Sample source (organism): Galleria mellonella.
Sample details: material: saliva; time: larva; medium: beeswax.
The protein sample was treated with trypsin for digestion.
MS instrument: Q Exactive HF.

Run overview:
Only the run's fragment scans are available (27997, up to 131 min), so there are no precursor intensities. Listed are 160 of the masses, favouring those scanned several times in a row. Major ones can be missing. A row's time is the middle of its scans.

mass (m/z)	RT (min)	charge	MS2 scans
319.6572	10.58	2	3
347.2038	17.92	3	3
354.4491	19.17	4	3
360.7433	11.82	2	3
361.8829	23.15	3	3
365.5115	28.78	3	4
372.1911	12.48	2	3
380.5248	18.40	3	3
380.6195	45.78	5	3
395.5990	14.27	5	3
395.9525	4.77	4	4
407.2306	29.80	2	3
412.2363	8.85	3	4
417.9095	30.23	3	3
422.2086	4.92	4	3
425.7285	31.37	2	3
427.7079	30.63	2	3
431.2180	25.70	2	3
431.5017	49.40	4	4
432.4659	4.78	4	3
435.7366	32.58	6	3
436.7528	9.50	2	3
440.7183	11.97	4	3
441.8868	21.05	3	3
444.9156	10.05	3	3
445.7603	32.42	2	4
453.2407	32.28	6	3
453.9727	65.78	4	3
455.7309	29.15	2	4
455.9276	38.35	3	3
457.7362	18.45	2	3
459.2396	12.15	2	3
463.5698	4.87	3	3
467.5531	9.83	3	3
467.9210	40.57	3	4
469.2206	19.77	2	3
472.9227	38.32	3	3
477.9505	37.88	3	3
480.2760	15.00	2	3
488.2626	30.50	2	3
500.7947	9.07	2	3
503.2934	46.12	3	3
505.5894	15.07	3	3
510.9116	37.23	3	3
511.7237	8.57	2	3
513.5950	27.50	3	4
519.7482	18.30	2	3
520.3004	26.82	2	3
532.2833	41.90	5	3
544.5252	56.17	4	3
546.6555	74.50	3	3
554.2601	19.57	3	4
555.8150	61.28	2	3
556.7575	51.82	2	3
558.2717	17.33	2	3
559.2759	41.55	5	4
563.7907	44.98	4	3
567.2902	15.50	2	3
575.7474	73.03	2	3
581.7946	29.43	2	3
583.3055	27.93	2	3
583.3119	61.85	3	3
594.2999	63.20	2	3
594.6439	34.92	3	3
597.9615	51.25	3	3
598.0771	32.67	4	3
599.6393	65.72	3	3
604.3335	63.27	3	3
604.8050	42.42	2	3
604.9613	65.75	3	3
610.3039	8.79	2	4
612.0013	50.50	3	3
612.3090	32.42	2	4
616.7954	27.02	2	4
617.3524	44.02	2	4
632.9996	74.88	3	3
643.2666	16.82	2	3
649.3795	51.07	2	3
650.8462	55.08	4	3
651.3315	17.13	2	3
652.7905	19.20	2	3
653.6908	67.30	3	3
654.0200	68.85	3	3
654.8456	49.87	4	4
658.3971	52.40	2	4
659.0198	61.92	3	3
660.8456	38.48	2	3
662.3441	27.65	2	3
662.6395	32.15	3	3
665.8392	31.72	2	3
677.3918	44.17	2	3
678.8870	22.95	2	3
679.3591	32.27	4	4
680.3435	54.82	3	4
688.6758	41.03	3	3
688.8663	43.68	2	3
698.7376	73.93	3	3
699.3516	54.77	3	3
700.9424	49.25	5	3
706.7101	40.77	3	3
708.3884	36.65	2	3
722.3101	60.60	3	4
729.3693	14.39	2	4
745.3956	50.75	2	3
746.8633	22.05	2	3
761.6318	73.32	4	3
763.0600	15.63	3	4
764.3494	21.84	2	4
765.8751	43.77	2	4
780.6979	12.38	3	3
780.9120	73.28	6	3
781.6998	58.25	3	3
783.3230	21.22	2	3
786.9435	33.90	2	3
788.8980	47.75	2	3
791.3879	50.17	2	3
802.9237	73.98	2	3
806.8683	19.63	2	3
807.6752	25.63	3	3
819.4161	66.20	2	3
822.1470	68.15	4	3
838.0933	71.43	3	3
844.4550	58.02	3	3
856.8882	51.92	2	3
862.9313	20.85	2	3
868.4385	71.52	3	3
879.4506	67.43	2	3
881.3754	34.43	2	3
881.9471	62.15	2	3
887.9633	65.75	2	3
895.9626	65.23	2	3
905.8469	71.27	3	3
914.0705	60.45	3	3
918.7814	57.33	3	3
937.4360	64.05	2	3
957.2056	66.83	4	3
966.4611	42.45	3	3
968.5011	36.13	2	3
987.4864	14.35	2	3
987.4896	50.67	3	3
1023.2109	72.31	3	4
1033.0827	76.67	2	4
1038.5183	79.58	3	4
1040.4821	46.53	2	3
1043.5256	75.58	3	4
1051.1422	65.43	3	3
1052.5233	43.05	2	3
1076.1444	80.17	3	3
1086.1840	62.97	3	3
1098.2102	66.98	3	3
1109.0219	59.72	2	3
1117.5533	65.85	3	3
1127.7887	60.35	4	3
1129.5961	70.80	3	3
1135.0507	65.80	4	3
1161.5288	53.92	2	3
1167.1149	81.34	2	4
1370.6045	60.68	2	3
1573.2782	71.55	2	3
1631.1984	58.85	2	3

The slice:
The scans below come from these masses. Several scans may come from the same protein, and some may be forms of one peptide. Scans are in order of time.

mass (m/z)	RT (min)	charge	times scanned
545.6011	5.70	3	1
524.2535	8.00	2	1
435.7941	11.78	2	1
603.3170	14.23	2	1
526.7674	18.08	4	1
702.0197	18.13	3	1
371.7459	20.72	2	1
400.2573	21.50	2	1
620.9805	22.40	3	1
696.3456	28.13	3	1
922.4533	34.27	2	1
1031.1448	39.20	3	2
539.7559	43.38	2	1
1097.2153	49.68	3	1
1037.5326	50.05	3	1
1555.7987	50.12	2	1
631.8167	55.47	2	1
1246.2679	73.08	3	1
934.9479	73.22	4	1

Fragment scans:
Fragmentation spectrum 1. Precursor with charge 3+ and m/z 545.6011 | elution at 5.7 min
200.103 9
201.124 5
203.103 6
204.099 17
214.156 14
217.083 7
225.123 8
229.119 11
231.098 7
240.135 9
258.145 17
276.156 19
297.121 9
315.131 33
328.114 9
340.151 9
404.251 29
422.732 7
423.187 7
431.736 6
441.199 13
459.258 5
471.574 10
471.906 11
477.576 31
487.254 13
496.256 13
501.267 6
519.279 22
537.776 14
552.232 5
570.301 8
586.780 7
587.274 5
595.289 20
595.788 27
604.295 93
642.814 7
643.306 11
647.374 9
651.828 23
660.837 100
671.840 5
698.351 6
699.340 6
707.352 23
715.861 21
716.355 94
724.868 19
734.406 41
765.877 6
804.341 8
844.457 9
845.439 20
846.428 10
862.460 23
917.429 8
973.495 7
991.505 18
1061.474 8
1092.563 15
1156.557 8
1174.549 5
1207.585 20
Interpretation: DAQLDTEQSKDKEK
Probability: 99%
Could also be: none
Protein: Inter-alpha-trypsin inhibitor heavy chain H4-like isoform X1 (LOC113522488, A0A6J3CFW0)
Peak assignments:
660.837: y(11) 2+
716.355: y(12)-NH3 2+
604.295: y(10) 2+
734.406: y(6)
315.131: b(3)
404.251: y(3)
595.788: y(10)-H2O 2+ 13C
862.460: y(7)
651.828: y(11)-H2O 2+
519.279: y(4)
715.861: y(12)-H2O 2+
845.439: y(7)-NH3
595.289: y(10)-H2O 2+
1207.585: y(10)
276.156: y(2)
724.868: y(12) 2+
991.505: y(8)
258.145: y(2)-H2O
1092.563: y(9)
537.776: y(9)-H2O 2+
496.256: y(8) 2+
487.254: y(8)-H2O 2+
229.119: internal LD
200.103: internal AQ
844.457: y(7)-H2O
647.374: y(5)
297.121: b(3)-H2O
231.098: internal TE
217.083: internal DT
973.495: y(8)-H2O
422.732: y(7)-H2O 2+
203.103: internal TE-CO
501.267: y(4)-H2O
431.736: y(7) 2+
201.124: internal LD-CO
459.258: internal SKDK

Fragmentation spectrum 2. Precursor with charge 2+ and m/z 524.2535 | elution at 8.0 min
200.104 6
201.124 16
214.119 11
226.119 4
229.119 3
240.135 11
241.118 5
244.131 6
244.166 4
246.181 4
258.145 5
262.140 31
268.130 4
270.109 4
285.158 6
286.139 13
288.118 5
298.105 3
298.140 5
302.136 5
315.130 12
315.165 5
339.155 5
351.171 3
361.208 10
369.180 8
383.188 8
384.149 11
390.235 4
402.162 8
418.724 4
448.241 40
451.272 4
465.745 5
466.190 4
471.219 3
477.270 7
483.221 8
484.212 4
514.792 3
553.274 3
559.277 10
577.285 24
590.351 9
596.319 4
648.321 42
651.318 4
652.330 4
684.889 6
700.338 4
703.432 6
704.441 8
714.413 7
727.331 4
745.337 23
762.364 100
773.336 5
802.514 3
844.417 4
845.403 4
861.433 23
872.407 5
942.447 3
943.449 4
Interpretation: DAVNAESVDK
Probability: 99%
Could also be: none
Protein: Inter-alpha-trypsin inhibitor heavy chain H4-like isoform X1 (LOC113522488, A0A6J3CFW0)
Peak assignments:
762.364: y(7)
648.321: y(6)
448.241: y(4)
262.140: y(2)
577.285: y(5)
861.433: y(8)
745.337: y(7)-NH3
286.139: b(3)
315.130: internal NAE
214.119: internal VN
559.277: y(5)-H2O
361.208: y(3)
402.162: internal NAES
285.158: internal AVN
244.131: y(2)-H2O
302.136: internal SVD
258.145: a(3)
288.118: internal AES
268.130: b(3)-H2O
270.109: internal AES-H2O
471.219: b(5)
Probable second peptide in the scan: AQKGEHNVLLSGSVK (3+, m/z 522.96): b(2) 200.104, y(2) 246.181, y(4) 390.235, y(5) 477.270, y(6) 590.351, b(6) 651.318, y(7) 703.432

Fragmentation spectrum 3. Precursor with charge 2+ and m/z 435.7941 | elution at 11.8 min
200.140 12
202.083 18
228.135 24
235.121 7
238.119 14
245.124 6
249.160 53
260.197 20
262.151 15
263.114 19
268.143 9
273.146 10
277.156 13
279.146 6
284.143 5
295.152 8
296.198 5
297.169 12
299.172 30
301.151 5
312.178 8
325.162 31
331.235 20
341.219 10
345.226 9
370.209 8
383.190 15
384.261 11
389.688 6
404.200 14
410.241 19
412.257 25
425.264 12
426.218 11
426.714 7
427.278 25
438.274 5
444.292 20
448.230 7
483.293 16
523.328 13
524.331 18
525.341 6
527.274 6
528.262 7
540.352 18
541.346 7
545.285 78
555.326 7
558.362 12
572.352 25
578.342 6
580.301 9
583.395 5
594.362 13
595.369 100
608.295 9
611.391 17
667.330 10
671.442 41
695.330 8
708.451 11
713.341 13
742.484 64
Interpretation: KALNIALK
Probability: 99%
Could also be: none
Protein: Inter-alpha-trypsin inhibitor heavy chain H4-like isoform X1 (LOC113522488, A0A6J3CFW0)
Peak assignments:
742.484: y(7)
671.442: y(6)
299.172: internal ALN
412.257: internal ALNI
427.278: p-NH3 2+
260.197: y(2)
331.235: y(3)
410.241: b(4)-NH3
540.352: b(5)
611.391: b(6)
523.328: b(5)-NH3
594.362: b(6)-NH3
558.362: y(5)
200.140: b(2)
341.219: internal LNI
296.198: b(3)-NH3
583.395: a(6)
Probable second peptide in the scan: SNVQVIGR (2+, m/z 436.75): b(2) 202.083, b(3) 301.151, y(3) 345.226, y(4) 444.292, y(5) 572.352

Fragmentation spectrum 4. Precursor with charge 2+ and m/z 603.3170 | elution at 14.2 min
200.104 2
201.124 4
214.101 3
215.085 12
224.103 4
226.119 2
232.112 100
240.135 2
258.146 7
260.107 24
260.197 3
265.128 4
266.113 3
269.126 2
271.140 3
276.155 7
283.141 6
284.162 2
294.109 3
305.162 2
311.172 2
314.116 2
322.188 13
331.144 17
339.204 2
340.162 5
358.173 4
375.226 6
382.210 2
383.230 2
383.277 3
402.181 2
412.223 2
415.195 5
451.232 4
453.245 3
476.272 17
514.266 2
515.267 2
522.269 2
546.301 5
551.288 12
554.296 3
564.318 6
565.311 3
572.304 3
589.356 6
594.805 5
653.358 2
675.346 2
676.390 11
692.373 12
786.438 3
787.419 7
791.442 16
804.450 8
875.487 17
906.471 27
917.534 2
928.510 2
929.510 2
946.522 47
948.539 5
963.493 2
Interpretation: C(cam)VAAQSITVEK
Probability: 99%
Could also be: none
Protein: Inter-alpha-trypsin inhibitor heavy chain H4-like isoform X1 (LOC113522488, A0A6J3CFW0)
Peak assignments:
232.112: a(2)
946.522: y(9)
260.107: b(2)
331.144: b(3)
875.487: y(8)
476.272: y(4)
676.390: y(6)
804.450: y(7)
276.155: y(2)
787.419: y(7)-NH3
258.146: y(2)-H2O
375.226: y(3)
589.356: y(5)
594.805: p-NH3 2+
358.173: internal AAQS
201.124: internal SI
271.140: internal AAQ
786.438: y(7)-H2O
402.181: b(4)
200.104: internal AQ
929.510: y(9)-H2O 13C
928.510: y(9)-H2O

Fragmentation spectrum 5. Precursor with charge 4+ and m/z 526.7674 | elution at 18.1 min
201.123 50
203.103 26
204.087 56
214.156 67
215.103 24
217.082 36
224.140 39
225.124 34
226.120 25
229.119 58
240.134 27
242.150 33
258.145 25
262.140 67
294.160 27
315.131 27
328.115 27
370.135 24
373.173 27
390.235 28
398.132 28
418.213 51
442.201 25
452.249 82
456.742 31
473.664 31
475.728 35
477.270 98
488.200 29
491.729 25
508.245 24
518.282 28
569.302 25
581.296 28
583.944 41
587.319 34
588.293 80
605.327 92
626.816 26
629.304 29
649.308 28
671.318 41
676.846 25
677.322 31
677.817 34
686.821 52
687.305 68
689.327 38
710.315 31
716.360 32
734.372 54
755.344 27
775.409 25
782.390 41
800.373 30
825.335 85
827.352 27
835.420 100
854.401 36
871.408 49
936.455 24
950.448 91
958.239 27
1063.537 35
Interpretation: QLLDEKDAQLDTEQSKDK
Probability: 99%
Could also be: none
Protein: Inter-alpha-trypsin inhibitor heavy chain H4-like isoform X1 (LOC113522488, A0A6J3CFW0)
Peak assignments:
835.420: y(7)
477.270: y(4)
605.327: y(5)
950.448: y(8)
452.249: b(4)-H2O
588.293: y(5)-NH3
214.156: a(2)
262.140: y(2)
229.119: internal LD
734.372: y(6)
418.213: y(7) 2+
201.123: internal LD-CO
583.944: y(15) 3+
224.140: b(2)-H2O
689.327: y(12) 2+
217.082: internal DT
475.728: y(8) 2+
1063.537: y(9)
225.124: b(2)-NH3
587.319: y(5)-H2O
242.150: b(2)
716.360: y(6)-H2O
488.200: internal DEKD
390.235: y(3)
581.296: b(5)-H2O
240.134: internal EK-H2O
373.173: internal DEK
294.160: y(5)-H2O 2+
315.131: internal DAQ
626.816: b(11)-NH3 2+
569.302: b(10)-NH3 2+
676.846: b(12)-H2O 2+
258.145: internal EK

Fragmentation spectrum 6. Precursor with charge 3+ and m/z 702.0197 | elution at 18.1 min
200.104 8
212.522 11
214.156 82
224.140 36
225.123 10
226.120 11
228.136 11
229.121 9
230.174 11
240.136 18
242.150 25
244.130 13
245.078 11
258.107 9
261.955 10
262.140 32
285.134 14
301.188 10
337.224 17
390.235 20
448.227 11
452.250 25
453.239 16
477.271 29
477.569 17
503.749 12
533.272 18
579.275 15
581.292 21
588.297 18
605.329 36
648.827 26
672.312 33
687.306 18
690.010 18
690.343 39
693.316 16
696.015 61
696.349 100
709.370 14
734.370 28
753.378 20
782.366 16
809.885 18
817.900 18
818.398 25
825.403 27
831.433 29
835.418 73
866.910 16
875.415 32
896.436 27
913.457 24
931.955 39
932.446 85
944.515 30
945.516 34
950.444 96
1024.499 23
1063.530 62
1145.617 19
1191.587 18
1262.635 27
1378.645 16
Same neutral mass as scan 5, at another charge and at about the same time. Recurring here: that scan's y(2), y(3), y(4), y(5), y(6), y(7), y(8) and y(9).
Interpretation: QLLDEKDAQLDTEQSKDK
Probability: 99%
Could also be: none
Protein: Inter-alpha-trypsin inhibitor heavy chain H4-like isoform X1 (LOC113522488, A0A6J3CFW0)
Peak assignments:
696.349: p-NH3 3+
950.444: y(8)
214.156: a(2)
835.418: y(7)
1063.530: y(9)
696.015: p-H2O 3+
931.955: y(16) 2+
605.329: y(5)
224.140: b(2)-H2O
875.415: y(15) 2+
262.140: y(2)
477.271: y(4)
734.370: y(6)
825.403: b(7)-NH3
896.436: b(8)-NH3
1262.635: y(11)
452.250: b(4)-H2O
818.398: y(7)-NH3
242.150: b(2)
913.457: b(8)
1024.499: b(9)-NH3
581.292: b(5)-H2O
390.235: y(3)
753.378: y(13) 2+
817.900: y(14) 2+
1191.587: y(10)
588.297: y(5)-NH3
337.224: b(3)-H2O
453.239: b(4)-NH3
244.130: y(2)-H2O
245.078: internal DE
448.227: b(8)-H2O 2+
225.123: b(2)-NH3
229.121: internal LD
258.107: internal EQ
200.104: internal AQ

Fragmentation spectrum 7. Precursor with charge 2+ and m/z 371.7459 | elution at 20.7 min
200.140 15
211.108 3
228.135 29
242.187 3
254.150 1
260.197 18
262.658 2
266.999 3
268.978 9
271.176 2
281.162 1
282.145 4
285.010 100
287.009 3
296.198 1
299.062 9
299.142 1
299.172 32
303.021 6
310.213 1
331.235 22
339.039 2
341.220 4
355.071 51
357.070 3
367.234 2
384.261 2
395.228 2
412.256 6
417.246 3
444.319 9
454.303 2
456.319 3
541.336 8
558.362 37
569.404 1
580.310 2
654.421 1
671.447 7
Relative to scan 3, the neutral mass is about 128.10 Da lighter. The peaks in common include that scan's y(2), y(3), y(5) and y(6). Moved by the same mass: scan 3's b(5) to 412.256 (b(4) here).
Interpretation: ALNIALK
Probability: 98%
Could also be: none
Protein: Inter-alpha-trypsin inhibitor heavy chain H4-like isoform X1 (LOC113522488, A0A6J3CFW0)
Peak assignments:
558.362: y(5)
299.172: b(3)
331.235: y(3)
260.197: y(2)
444.319: y(4)
541.336: y(5)-NH3
671.447: y(6)
412.256: b(4)
282.145: b(3)-NH3
341.220: internal LNI
242.187: y(2)-H2O
395.228: b(4)-NH3
384.261: a(4)
271.176: a(3)
281.162: b(3)-H2O
654.421: y(6)-NH3

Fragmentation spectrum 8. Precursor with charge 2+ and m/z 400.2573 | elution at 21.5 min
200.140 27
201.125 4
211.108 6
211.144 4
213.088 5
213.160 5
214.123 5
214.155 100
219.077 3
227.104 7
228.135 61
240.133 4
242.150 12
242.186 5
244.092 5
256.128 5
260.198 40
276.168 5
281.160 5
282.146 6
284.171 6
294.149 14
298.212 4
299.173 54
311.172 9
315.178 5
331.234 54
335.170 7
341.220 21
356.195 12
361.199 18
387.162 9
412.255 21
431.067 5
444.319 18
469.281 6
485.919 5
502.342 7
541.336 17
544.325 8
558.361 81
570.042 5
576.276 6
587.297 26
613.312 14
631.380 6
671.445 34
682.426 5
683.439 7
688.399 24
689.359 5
Against scan 7, the neutral mass is about 57.02 Da heavier. Recurring here: that scan's y(2), y(3), y(4), y(5) and y(6). Moved by the same mass: scan 7's b(3) to 356.195, b(4) to 469.281.
Interpretation: (cam)-ALNIALK
Probability: 90%
Could also be: none
Protein: Inter-alpha-trypsin inhibitor heavy chain H4-like isoform X1 (LOC113522488, A0A6J3CFW0)
Peak assignments:
214.155: a(2)
558.361: y(5)
228.135: internal LN
299.173: internal NIA
331.234: y(3)
260.198: y(2)
671.445: y(6)
200.140: internal LN-CO
341.220: internal LNI
412.255: internal LNIA
444.319: y(4)
541.336: y(5)-NH3
356.195: b(3)
242.150: b(2)
469.281: b(4)
242.186: y(2)-H2O
298.212: internal IAL

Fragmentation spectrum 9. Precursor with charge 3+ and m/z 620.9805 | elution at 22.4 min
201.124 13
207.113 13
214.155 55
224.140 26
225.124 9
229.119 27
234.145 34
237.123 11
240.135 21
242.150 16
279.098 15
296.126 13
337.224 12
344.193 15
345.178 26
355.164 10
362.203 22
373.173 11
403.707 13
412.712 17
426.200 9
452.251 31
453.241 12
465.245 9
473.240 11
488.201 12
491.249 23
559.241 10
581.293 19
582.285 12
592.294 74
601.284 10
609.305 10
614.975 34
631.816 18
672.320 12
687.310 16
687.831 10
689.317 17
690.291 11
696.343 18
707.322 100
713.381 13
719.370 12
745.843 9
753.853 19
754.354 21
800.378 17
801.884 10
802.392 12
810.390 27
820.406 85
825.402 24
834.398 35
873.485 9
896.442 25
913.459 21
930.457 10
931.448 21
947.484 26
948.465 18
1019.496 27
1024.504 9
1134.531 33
Compared with scan 6, this peptide measures about 243.12 Da lighter. Recurring here: scan 6's b(2) and b(8). Moved by the same mass: scan 6's y(4) to 234.145 (y(2) here), y(5) to 362.203 (y(3) here), y(6) to 491.249 (y(4) here), y(7) to 592.294 (y(5) here), y(8) to 707.322 (y(6) here).
Interpretation: QLLDEKDAQLDTEQSK
Probability: 99%
Could also be: none
Protein: Inter-alpha-trypsin inhibitor heavy chain H4-like isoform X1 (LOC113522488, A0A6J3CFW0)
Peak assignments:
707.322: y(6)
820.406: y(7)
592.294: y(5)
214.155: a(2)
234.145: y(2)
614.975: p-H2O 3+
1134.531: y(10)
452.251: b(4)-H2O
229.119: internal LD
1019.496: y(9)
810.390: y(14) 2+
224.140: b(2)-H2O
345.178: y(3)-NH3
896.442: b(8)-NH3
825.402: b(7)-NH3
491.249: y(4)
362.203: y(3)
754.354: y(13) 2+ 13C
913.459: b(8)
753.853: y(13) 2+
581.293: b(5)-H2O
631.816: y(11) 2+
948.465: y(8)
696.343: y(12) 2+
412.712: b(7)-H2O 2+
689.317: y(6)-H2O
242.150: b(2)
344.193: y(3)-H2O
201.124: internal LD-CO
488.201: internal DEKD
337.224: b(3)-H2O
802.392: y(7)-H2O
473.240: y(4)-H2O
373.173: internal DEK
237.123: y(4)-H2O 2+
690.291: y(6)-NH3
930.457: y(8)-H2O
355.164: internal DEK-H2O
801.884: y(14)-NH3 2+
687.831: y(12)-NH3 2+
1024.504: b(9)-NH3
225.124: b(2)-NH3

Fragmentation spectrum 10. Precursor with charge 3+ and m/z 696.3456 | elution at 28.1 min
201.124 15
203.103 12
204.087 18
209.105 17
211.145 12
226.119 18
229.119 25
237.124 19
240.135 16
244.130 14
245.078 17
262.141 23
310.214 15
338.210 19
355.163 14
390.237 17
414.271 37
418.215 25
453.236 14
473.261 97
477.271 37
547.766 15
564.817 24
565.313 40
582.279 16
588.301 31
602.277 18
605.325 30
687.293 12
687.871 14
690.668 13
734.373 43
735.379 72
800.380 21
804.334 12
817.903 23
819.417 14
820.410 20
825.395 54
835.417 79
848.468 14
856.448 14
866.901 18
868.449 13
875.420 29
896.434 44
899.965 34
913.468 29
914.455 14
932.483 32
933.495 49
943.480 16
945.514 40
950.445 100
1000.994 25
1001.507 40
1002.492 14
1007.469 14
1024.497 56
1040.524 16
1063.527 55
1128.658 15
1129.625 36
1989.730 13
Compared with scan 6, this peptide measures about 17.02 Da lighter. Recurring here: scan 6's y(4), y(5), y(6), y(7), y(8), y(9), y(14) 2+ and y(15) 2+. Shifted by that mass: that scan's b(8) to 896.434.
Interpretation: (pyro)-QLLDEKDAQLDTEQSKDK
Probability: 99%
Could also be: none
Protein: Inter-alpha-trypsin inhibitor heavy chain H4-like isoform X1 (LOC113522488, A0A6J3CFW0)
Peak assignments:
950.445: y(8)
835.417: y(7)
1024.497: b(9)
1063.527: y(9)
825.395: b(7)
896.434: b(8)
734.373: y(6)
477.271: y(4)
588.301: y(5)-NH3
605.325: y(5)
875.420: y(15) 2+
229.119: internal LD
418.215: y(7) 2+
817.903: y(14) 2+
262.141: y(2)
338.210: b(3)
866.901: y(15)-NH3 2+
245.078: internal DE
390.237: y(3)
582.279: b(5)
201.124: internal LD-CO
310.214: a(3)
1007.469: b(9)-NH3
453.236: b(4)
244.130: y(2)-H2O
868.449: a(8)
690.668: p-NH3 3+

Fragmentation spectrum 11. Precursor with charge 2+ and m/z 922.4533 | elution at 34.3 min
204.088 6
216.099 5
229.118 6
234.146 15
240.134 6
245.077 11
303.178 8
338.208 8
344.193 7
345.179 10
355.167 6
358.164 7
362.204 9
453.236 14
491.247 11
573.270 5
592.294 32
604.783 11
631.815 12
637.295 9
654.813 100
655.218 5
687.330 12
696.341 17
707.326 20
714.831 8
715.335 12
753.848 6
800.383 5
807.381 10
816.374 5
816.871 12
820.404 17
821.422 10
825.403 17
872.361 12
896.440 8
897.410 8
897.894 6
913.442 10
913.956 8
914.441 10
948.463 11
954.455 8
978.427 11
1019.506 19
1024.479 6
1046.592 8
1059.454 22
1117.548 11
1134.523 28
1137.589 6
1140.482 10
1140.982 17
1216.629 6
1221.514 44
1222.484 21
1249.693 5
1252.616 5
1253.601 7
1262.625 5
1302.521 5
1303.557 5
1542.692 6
Relative to scan 9, this peptide measures about 17.03 Da lighter. The peaks in common include scan 9's y(6), y(7), y(8), y(9), y(10), y(11) 2+, y(12) 2+ and y(13) 2+. Moved by the same mass: scan 9's b(8) to 896.440.
Interpretation: (pyro)-QLLDEKDAQLDTEQSK
Probability: 99%
Could also be: none
Protein: Inter-alpha-trypsin inhibitor heavy chain H4-like isoform X1 (LOC113522488, A0A6J3CFW0)
Peak assignments:
592.294: y(5)
1134.523: y(10)
707.326: y(6)
1019.506: y(9)
825.403: b(7)
820.404: y(7)
696.341: y(12) 2+
234.146: y(2)
453.236: b(4)
687.330: y(12)-H2O 2+
631.815: y(11) 2+
491.247: y(4)
948.463: y(8)
245.077: internal DE
345.179: y(3)-NH3
807.381: b(7)-H2O
913.442: p-H2O 2+
362.204: y(3)
896.440: b(8)
338.208: b(3)
344.193: y(3)-H2O
358.164: internal LDE
1024.479: b(9)
229.118: internal LD
753.848: y(13) 2+
1137.589: b(10)
1252.616: b(11)
216.099: internal QS
1262.625: y(11)

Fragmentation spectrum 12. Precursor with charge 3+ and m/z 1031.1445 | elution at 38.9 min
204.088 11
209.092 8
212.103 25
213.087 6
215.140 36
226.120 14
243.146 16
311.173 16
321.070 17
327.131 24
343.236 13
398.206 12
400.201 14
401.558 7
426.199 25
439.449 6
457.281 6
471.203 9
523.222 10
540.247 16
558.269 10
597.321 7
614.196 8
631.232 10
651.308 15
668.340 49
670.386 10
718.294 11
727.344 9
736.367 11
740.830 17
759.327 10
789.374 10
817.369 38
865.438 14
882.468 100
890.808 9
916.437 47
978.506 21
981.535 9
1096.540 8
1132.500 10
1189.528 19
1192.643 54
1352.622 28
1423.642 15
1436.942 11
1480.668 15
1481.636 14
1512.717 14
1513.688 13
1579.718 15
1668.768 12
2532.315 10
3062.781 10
Interpretation: YVHSAC(cam)VVDTGYAGVC(cam)C(cam)PNVPDNVNKPV
Probability: 99%
Could also be: none
Protein: Inter-alpha-trypsin inhibitor heavy chain H4-like isoform X1 (LOC113522488, A0A6J3CFW0)
Peak assignments:
882.468: y(8)
1192.643: y(11)
668.340: internal PDNVNK
916.437: b(8)
817.369: b(7)
215.140: y(2)
212.103: internal PN
426.199: internal NVPD
327.131: internal PDN
1189.528: b(11)
740.830: b(14) 2+
321.070: internal C(cam)C(cam)
540.247: b(5)-H2O
243.146: internal NK
311.173: internal PNV
1579.718: b(15)
1423.642: b(13)
1480.668: b(14)
400.201: b(3)
865.438: y(8)-NH3
1512.717: y(13)
343.236: y(3)
1668.768: y(15)
718.294: b(6)
670.386: y(6)
558.269: b(5)
1132.500: b(10)
789.374: a(7)
981.535: y(9)
471.203: internal C(cam)PNV
457.281: y(4)
213.087: internal PD

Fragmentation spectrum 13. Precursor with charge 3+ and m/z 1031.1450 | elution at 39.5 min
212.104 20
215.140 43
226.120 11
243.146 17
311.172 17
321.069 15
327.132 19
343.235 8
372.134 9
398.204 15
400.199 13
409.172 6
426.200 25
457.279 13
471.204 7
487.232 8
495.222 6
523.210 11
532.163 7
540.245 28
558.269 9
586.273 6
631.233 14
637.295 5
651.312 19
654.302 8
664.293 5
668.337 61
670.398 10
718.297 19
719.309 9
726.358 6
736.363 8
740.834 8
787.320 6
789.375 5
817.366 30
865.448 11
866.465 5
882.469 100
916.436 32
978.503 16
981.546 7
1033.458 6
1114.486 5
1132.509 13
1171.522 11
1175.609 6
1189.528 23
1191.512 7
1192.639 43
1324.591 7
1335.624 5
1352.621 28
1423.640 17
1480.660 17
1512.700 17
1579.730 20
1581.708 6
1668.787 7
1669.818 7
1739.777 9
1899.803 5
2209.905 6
The same precursor as scan 12. Recurring here: that scan's y(3), y(4), y(6), y(8), y(9), y(11), y(13) and y(15).
Interpretation: YVHSAC(cam)VVDTGYAGVC(cam)C(cam)PNVPDNVNKPV
Probability: 99%
Could also be: none
Protein: Inter-alpha-trypsin inhibitor heavy chain H4-like isoform X1 (LOC113522488, A0A6J3CFW0)
Peak assignments:
882.469: y(8)
668.337: internal PDNVNK
1192.639: y(11)
215.140: y(2)
916.436: b(8)
817.366: b(7)
540.245: internal PDNVN
426.200: internal NVPD
1189.528: b(11)
212.104: internal PN
1579.730: b(15)
327.132: internal PDN
718.297: b(6)
1423.640: b(13)
243.146: internal NK
311.172: internal PNV
1512.700: y(13)
1480.660: b(14)
321.069: internal C(cam)C(cam)
400.199: b(3)
1132.509: b(10)
457.279: y(4)
1171.522: b(11)-H2O
865.448: y(8)-NH3
670.398: y(6)
558.269: b(5)
1739.777: b(16)
372.134: internal C(cam)PN
343.235: y(3)
740.834: b(14) 2+
487.232: b(4)
1668.787: y(15)
532.163: internal C(cam)C(cam)PN
471.204: internal C(cam)PNV
981.546: y(9)
1175.609: y(11)-NH3
586.273: b(11)-H2O 2+
1335.624: y(12)-NH3
789.375: a(7)
1899.803: b(17)
637.295: internal PNVPDN

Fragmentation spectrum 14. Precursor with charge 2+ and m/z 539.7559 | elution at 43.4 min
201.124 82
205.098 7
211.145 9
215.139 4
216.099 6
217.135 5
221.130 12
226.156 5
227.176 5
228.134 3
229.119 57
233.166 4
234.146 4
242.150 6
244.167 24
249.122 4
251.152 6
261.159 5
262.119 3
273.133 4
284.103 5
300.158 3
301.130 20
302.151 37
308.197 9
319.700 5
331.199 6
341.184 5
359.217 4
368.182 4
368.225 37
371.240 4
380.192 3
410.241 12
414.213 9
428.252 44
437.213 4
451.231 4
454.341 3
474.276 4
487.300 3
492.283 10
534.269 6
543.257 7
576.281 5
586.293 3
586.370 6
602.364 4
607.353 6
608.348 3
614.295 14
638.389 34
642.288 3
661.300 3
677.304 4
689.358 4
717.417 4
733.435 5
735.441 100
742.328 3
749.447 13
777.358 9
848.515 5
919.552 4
Interpretation: YHLEAYPW
Probability: 85%
Could also be: none
Protein: Inter-alpha-trypsin inhibitor heavy chain H4-like isoform X1 (LOC113522488, A0A6J3CFW0)
Peak assignments:
302.151: y(2)
301.130: b(2)
614.295: b(5)
777.358: b(6)
414.213: b(3)
205.098: y(1)
543.257: b(4)
273.133: a(2)

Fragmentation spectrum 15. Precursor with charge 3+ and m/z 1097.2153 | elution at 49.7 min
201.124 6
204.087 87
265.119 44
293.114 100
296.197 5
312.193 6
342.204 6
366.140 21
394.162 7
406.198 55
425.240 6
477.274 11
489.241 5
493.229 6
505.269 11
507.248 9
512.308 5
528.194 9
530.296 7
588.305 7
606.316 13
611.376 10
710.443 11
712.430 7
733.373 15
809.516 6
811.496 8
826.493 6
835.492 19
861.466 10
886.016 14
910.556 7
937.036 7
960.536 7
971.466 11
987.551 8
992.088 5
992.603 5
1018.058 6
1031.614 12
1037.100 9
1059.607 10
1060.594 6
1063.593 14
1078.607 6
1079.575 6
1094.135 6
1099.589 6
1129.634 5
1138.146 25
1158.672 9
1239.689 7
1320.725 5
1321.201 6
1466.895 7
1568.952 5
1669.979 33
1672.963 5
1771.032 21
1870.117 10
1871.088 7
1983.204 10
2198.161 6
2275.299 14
Interpretation: YELVTPLTSLVVVKPN(HexNAc2Hex5)ATK selected as M+1
Probability: 90%
Could also be: none
Protein: Inter-alpha-trypsin inhibitor heavy chain H4-like isoform X1 (LOC113522488, A0A6J3CFW0)
Peak assignments:
293.114: b(2)
204.087: HexNAc
406.198: b(3)
265.119: a(2)
1138.146: Y1 2+
366.140: HexHexNAc
2275.299: Y1
606.316: b(5)
505.269: b(4)
477.274: a(4)
611.376: internal PLTSLV
528.194: Hex2HexNAc
1239.689: Y2 2+
588.305: b(5)-H2O
530.296: y(5)
1466.895: y(14)
312.193: internal TPL
342.204: internal ELV
201.124: internal VT
1320.725: Y3 2+
512.308: internal PLTSL

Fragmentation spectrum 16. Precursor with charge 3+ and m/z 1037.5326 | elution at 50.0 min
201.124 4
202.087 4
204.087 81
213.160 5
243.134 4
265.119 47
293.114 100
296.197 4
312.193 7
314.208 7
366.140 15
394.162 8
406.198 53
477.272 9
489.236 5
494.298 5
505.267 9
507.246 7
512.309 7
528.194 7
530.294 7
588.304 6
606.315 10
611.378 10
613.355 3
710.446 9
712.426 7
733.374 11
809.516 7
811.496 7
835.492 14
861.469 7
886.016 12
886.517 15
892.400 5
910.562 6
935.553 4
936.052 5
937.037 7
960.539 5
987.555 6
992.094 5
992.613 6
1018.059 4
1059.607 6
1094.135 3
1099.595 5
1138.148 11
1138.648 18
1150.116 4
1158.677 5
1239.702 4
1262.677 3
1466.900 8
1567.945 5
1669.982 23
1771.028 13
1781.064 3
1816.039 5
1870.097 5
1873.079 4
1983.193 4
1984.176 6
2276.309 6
Interpretation: unidentified

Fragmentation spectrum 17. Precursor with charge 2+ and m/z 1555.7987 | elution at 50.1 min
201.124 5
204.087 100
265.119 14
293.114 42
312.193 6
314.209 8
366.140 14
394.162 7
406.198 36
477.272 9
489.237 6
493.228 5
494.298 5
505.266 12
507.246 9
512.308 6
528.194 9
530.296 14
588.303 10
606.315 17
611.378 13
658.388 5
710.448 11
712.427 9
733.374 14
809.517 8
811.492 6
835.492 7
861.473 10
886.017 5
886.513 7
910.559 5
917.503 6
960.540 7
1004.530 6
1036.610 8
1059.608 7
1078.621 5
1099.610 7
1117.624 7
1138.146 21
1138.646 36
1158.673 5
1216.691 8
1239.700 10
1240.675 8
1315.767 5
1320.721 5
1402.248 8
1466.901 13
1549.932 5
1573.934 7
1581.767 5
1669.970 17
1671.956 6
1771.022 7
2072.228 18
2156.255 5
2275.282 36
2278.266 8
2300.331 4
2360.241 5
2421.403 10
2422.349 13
Interpretation: YELVTPLTSLVVVKPNATK with an N-glycan of about 1038 Da, composition not settled
Probability: 90%
Could also be: none
Protein: Inter-alpha-trypsin inhibitor heavy chain H4-like isoform X1 (LOC113522488, A0A6J3CFW0)
Peak assignments:
204.087: HexNAc
293.114: b(2)
2275.282: Y1
406.198: b(3)
1138.646: Y1 2+ 13C
1138.146: Y1 2+
2072.228: Y0
606.315: b(5)
366.140: HexHexNAc
265.119: a(2)
530.296: y(5)
611.378: internal PLTSLV
1466.901: y(14)
505.266: b(4)
1239.700: Y2 2+
588.303: b(5)-H2O
477.272: a(4)
528.194: Hex2HexNAc
1216.691: b(11)
1036.610: Y0 2+
314.209: internal LVT
1099.610: b(10)-H2O
1117.624: b(10)
512.308: internal PLTSL
811.492: b(15)-H2O 2+
917.503: b(8)
312.193: internal TPL
1004.530: b(9)
1315.767: b(12)
1549.932: y(15)-H2O
1320.721: Y3 2+
658.388: y(6)
201.124: internal VT

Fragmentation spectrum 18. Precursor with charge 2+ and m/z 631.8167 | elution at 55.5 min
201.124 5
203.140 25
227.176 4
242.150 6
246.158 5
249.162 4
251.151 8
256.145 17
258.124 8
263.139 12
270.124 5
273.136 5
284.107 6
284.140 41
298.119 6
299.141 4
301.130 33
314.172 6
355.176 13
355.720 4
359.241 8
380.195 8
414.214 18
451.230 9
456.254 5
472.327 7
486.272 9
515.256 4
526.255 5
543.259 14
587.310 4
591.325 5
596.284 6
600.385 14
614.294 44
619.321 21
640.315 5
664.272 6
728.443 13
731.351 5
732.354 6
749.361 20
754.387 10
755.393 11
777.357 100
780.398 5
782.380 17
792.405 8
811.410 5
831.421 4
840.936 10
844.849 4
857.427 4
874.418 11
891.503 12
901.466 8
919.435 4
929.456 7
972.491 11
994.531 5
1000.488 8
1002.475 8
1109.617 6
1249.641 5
Compared with scan 14, the neutral mass is about 184.12 Da heavier. The peaks in common include that scan's b(2), b(3), b(4), b(5) and b(6). Shifted by that mass: that scan's y(2) to 486.272 (y(4) here).
Interpretation: YHLEAYPWAL
Probability: 99%
Could also be: none
Protein: Inter-alpha-trypsin inhibitor heavy chain H4-like isoform X1 (LOC113522488, A0A6J3CFW0)
Peak assignments:
777.357: b(6)
614.294: b(5)
301.130: b(2)
203.140: y(2)
749.361: a(6)
414.214: b(3)
543.259: b(4)
355.176: internal PWA
874.418: b(7)
486.272: y(4)
451.230: internal HLEA
380.195: internal HLE
596.284: b(5)-H2O
314.172: internal LEA
273.136: a(2)

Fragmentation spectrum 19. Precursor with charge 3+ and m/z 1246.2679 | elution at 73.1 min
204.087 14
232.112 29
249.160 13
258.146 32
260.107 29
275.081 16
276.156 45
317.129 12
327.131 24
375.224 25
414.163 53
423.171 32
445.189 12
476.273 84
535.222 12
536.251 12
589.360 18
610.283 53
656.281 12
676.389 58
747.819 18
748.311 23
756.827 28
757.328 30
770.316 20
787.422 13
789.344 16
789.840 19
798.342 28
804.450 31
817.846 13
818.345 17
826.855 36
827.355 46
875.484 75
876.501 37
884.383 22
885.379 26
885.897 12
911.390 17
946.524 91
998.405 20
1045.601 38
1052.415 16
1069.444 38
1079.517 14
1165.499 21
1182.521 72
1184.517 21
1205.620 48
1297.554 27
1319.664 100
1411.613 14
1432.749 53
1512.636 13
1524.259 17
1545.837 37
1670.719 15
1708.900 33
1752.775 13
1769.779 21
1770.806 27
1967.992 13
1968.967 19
Compared with scan 4, this peptide measures about 2531.16 Da heavier. Shared peaks include that scan's y(2), y(3), y(4), y(5), y(6), y(7), y(8) and y(9).
Interpretation: SPGGDPVC(cam)NNAIDNTTGVC(cam)VYLLNC(cam)VAAQSITVEK
Probability: 98%
Could also be: none
Protein: Inter-alpha-trypsin inhibitor heavy chain H4-like isoform X1 (LOC113522488, A0A6J3CFW0)
Peak assignments:
1319.664: y(12)
946.524: y(9)
476.273: y(4)
875.484: y(8)
1182.521: b(12)
676.389: y(6)
1432.749: y(13)
414.163: b(5)
610.283: b(7)
1205.620: y(11)
276.156: y(2)
1045.601: y(10)
1069.444: b(11)
1545.837: y(14)
1708.900: y(15)
258.146: y(2)-H2O
423.171: internal C(cam)VY
804.450: y(7)
232.112: internal VC(cam)-CO
260.107: internal VC(cam)
1297.554: b(13)
375.224: y(3)
327.131: internal PGGD
1165.499: b(12)-NH3
1769.779: b(18)
998.405: b(10)
770.316: b(8)
589.360: y(5)
1052.415: b(11)-NH3
275.081: internal C(cam)N
1670.719: b(17)
787.422: y(7)-NH3
1512.636: b(15)
1967.992: y(17)
656.281: internal PVC(cam)NNA
536.251: internal C(cam)VYL
317.129: internal GVC(cam)
445.189: internal NC(cam)VA

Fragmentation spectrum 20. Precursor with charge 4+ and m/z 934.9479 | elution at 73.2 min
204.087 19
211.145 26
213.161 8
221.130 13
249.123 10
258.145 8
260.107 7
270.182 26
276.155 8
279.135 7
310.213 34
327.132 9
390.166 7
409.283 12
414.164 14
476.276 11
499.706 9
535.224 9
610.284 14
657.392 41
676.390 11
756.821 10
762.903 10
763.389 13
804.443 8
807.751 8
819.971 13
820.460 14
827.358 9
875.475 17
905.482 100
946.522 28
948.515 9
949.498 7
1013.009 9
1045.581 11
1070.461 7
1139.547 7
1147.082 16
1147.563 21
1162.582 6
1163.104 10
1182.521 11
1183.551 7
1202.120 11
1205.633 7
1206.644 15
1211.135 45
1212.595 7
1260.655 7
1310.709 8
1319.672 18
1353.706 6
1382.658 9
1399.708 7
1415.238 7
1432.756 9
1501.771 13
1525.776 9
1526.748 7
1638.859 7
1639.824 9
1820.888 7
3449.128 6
The same neutral mass as scan 19, in a different charge state and at about the same time. Recurring here: scan 19's y(6), y(7), y(8), y(9), y(10), y(11), y(12) and y(13).
Interpretation: SPGGDPVC(cam)NNAIDNTTGVC(cam)VYLLNC(cam)VAAQSITVEK
Probability: 90%
Could also be: none
Protein: Inter-alpha-trypsin inhibitor heavy chain H4-like isoform X1 (LOC113522488, A0A6J3CFW0)
Peak assignments:
946.522: y(9)
1319.672: y(12)
875.475: y(8)
414.164: b(5)
610.284: b(7)
676.390: y(6)
476.276: y(4)
1045.581: y(10)
1182.521: b(12)
1432.756: y(13)
804.443: y(7)
258.145: y(2)-H2O
276.155: y(2)
1205.633: y(11)

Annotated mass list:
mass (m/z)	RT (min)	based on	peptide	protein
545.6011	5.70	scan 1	DAQLDTEQSKDKEK	Inter-alpha-trypsin inhibitor heavy chain H4-like isoform X1 (A0A6J3CFW0)
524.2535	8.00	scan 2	DAVNAESVDK	Inter-alpha-trypsin inhibitor heavy chain H4-like isoform X1 (A0A6J3CFW0)
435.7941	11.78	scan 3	KALNIALK	Inter-alpha-trypsin inhibitor heavy chain H4-like isoform X1 (A0A6J3CFW0)
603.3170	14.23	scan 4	C(cam)VAAQSITVEK	Inter-alpha-trypsin inhibitor heavy chain H4-like isoform X1 (A0A6J3CFW0)
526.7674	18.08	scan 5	QLLDEKDAQLDTEQSKDK	Inter-alpha-trypsin inhibitor heavy chain H4-like isoform X1 (A0A6J3CFW0)
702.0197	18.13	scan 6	QLLDEKDAQLDTEQSKDK	Inter-alpha-trypsin inhibitor heavy chain H4-like isoform X1 (A0A6J3CFW0)
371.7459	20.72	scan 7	ALNIALK	Inter-alpha-trypsin inhibitor heavy chain H4-like isoform X1 (A0A6J3CFW0)
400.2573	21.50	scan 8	(cam)-ALNIALK	Inter-alpha-trypsin inhibitor heavy chain H4-like isoform X1 (A0A6J3CFW0)
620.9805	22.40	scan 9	QLLDEKDAQLDTEQSK	Inter-alpha-trypsin inhibitor heavy chain H4-like isoform X1 (A0A6J3CFW0)
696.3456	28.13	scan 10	(pyro)-QLLDEKDAQLDTEQSKDK	Inter-alpha-trypsin inhibitor heavy chain H4-like isoform X1 (A0A6J3CFW0)
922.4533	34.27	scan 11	(pyro)-QLLDEKDAQLDTEQSK	Inter-alpha-trypsin inhibitor heavy chain H4-like isoform X1 (A0A6J3CFW0)
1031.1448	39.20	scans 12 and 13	YVHSAC(cam)VVDTGYAGVC(cam)C(cam)PNVPDNVNKPV	Inter-alpha-trypsin inhibitor heavy chain H4-like isoform X1 (A0A6J3CFW0)
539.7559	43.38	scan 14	YHLEAYPW	Inter-alpha-trypsin inhibitor heavy chain H4-like isoform X1 (A0A6J3CFW0)
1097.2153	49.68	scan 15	YELVTPLTSLVVVKPN(HexNAc2Hex5)ATK selected as M+1	Inter-alpha-trypsin inhibitor heavy chain H4-like isoform X1 (A0A6J3CFW0)
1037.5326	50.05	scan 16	no label	-
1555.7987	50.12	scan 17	YELVTPLTSLVVVKPNATK, glycosylated (about 1038 Da of glycan, composition uncertain)	Inter-alpha-trypsin inhibitor heavy chain H4-like isoform X1 (A0A6J3CFW0)
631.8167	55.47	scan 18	YHLEAYPWAL	Inter-alpha-trypsin inhibitor heavy chain H4-like isoform X1 (A0A6J3CFW0)
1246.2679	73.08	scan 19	SPGGDPVC(cam)NNAIDNTTGVC(cam)VYLLNC(cam)VAAQSITVEK	Inter-alpha-trypsin inhibitor heavy chain H4-like isoform X1 (A0A6J3CFW0)
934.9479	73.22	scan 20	SPGGDPVC(cam)NNAIDNTTGVC(cam)VYLLNC(cam)VAAQSITVEK	Inter-alpha-trypsin inhibitor heavy chain H4-like isoform X1 (A0A6J3CFW0)

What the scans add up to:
- Scans 1, 2, 3, 4, 5, 6, 7, 8, 9, 10, 11, 12, 13, 14, 15, 17, 18, 19 and 20: 12 peptides of Inter-alpha-trypsin inhibitor heavy chain H4-like isoform X1 (LOC113522488, A0A6J3CFW0). These scans cover residues 685-704, 709-745, 892-901 and 933-995 of its 995 residues.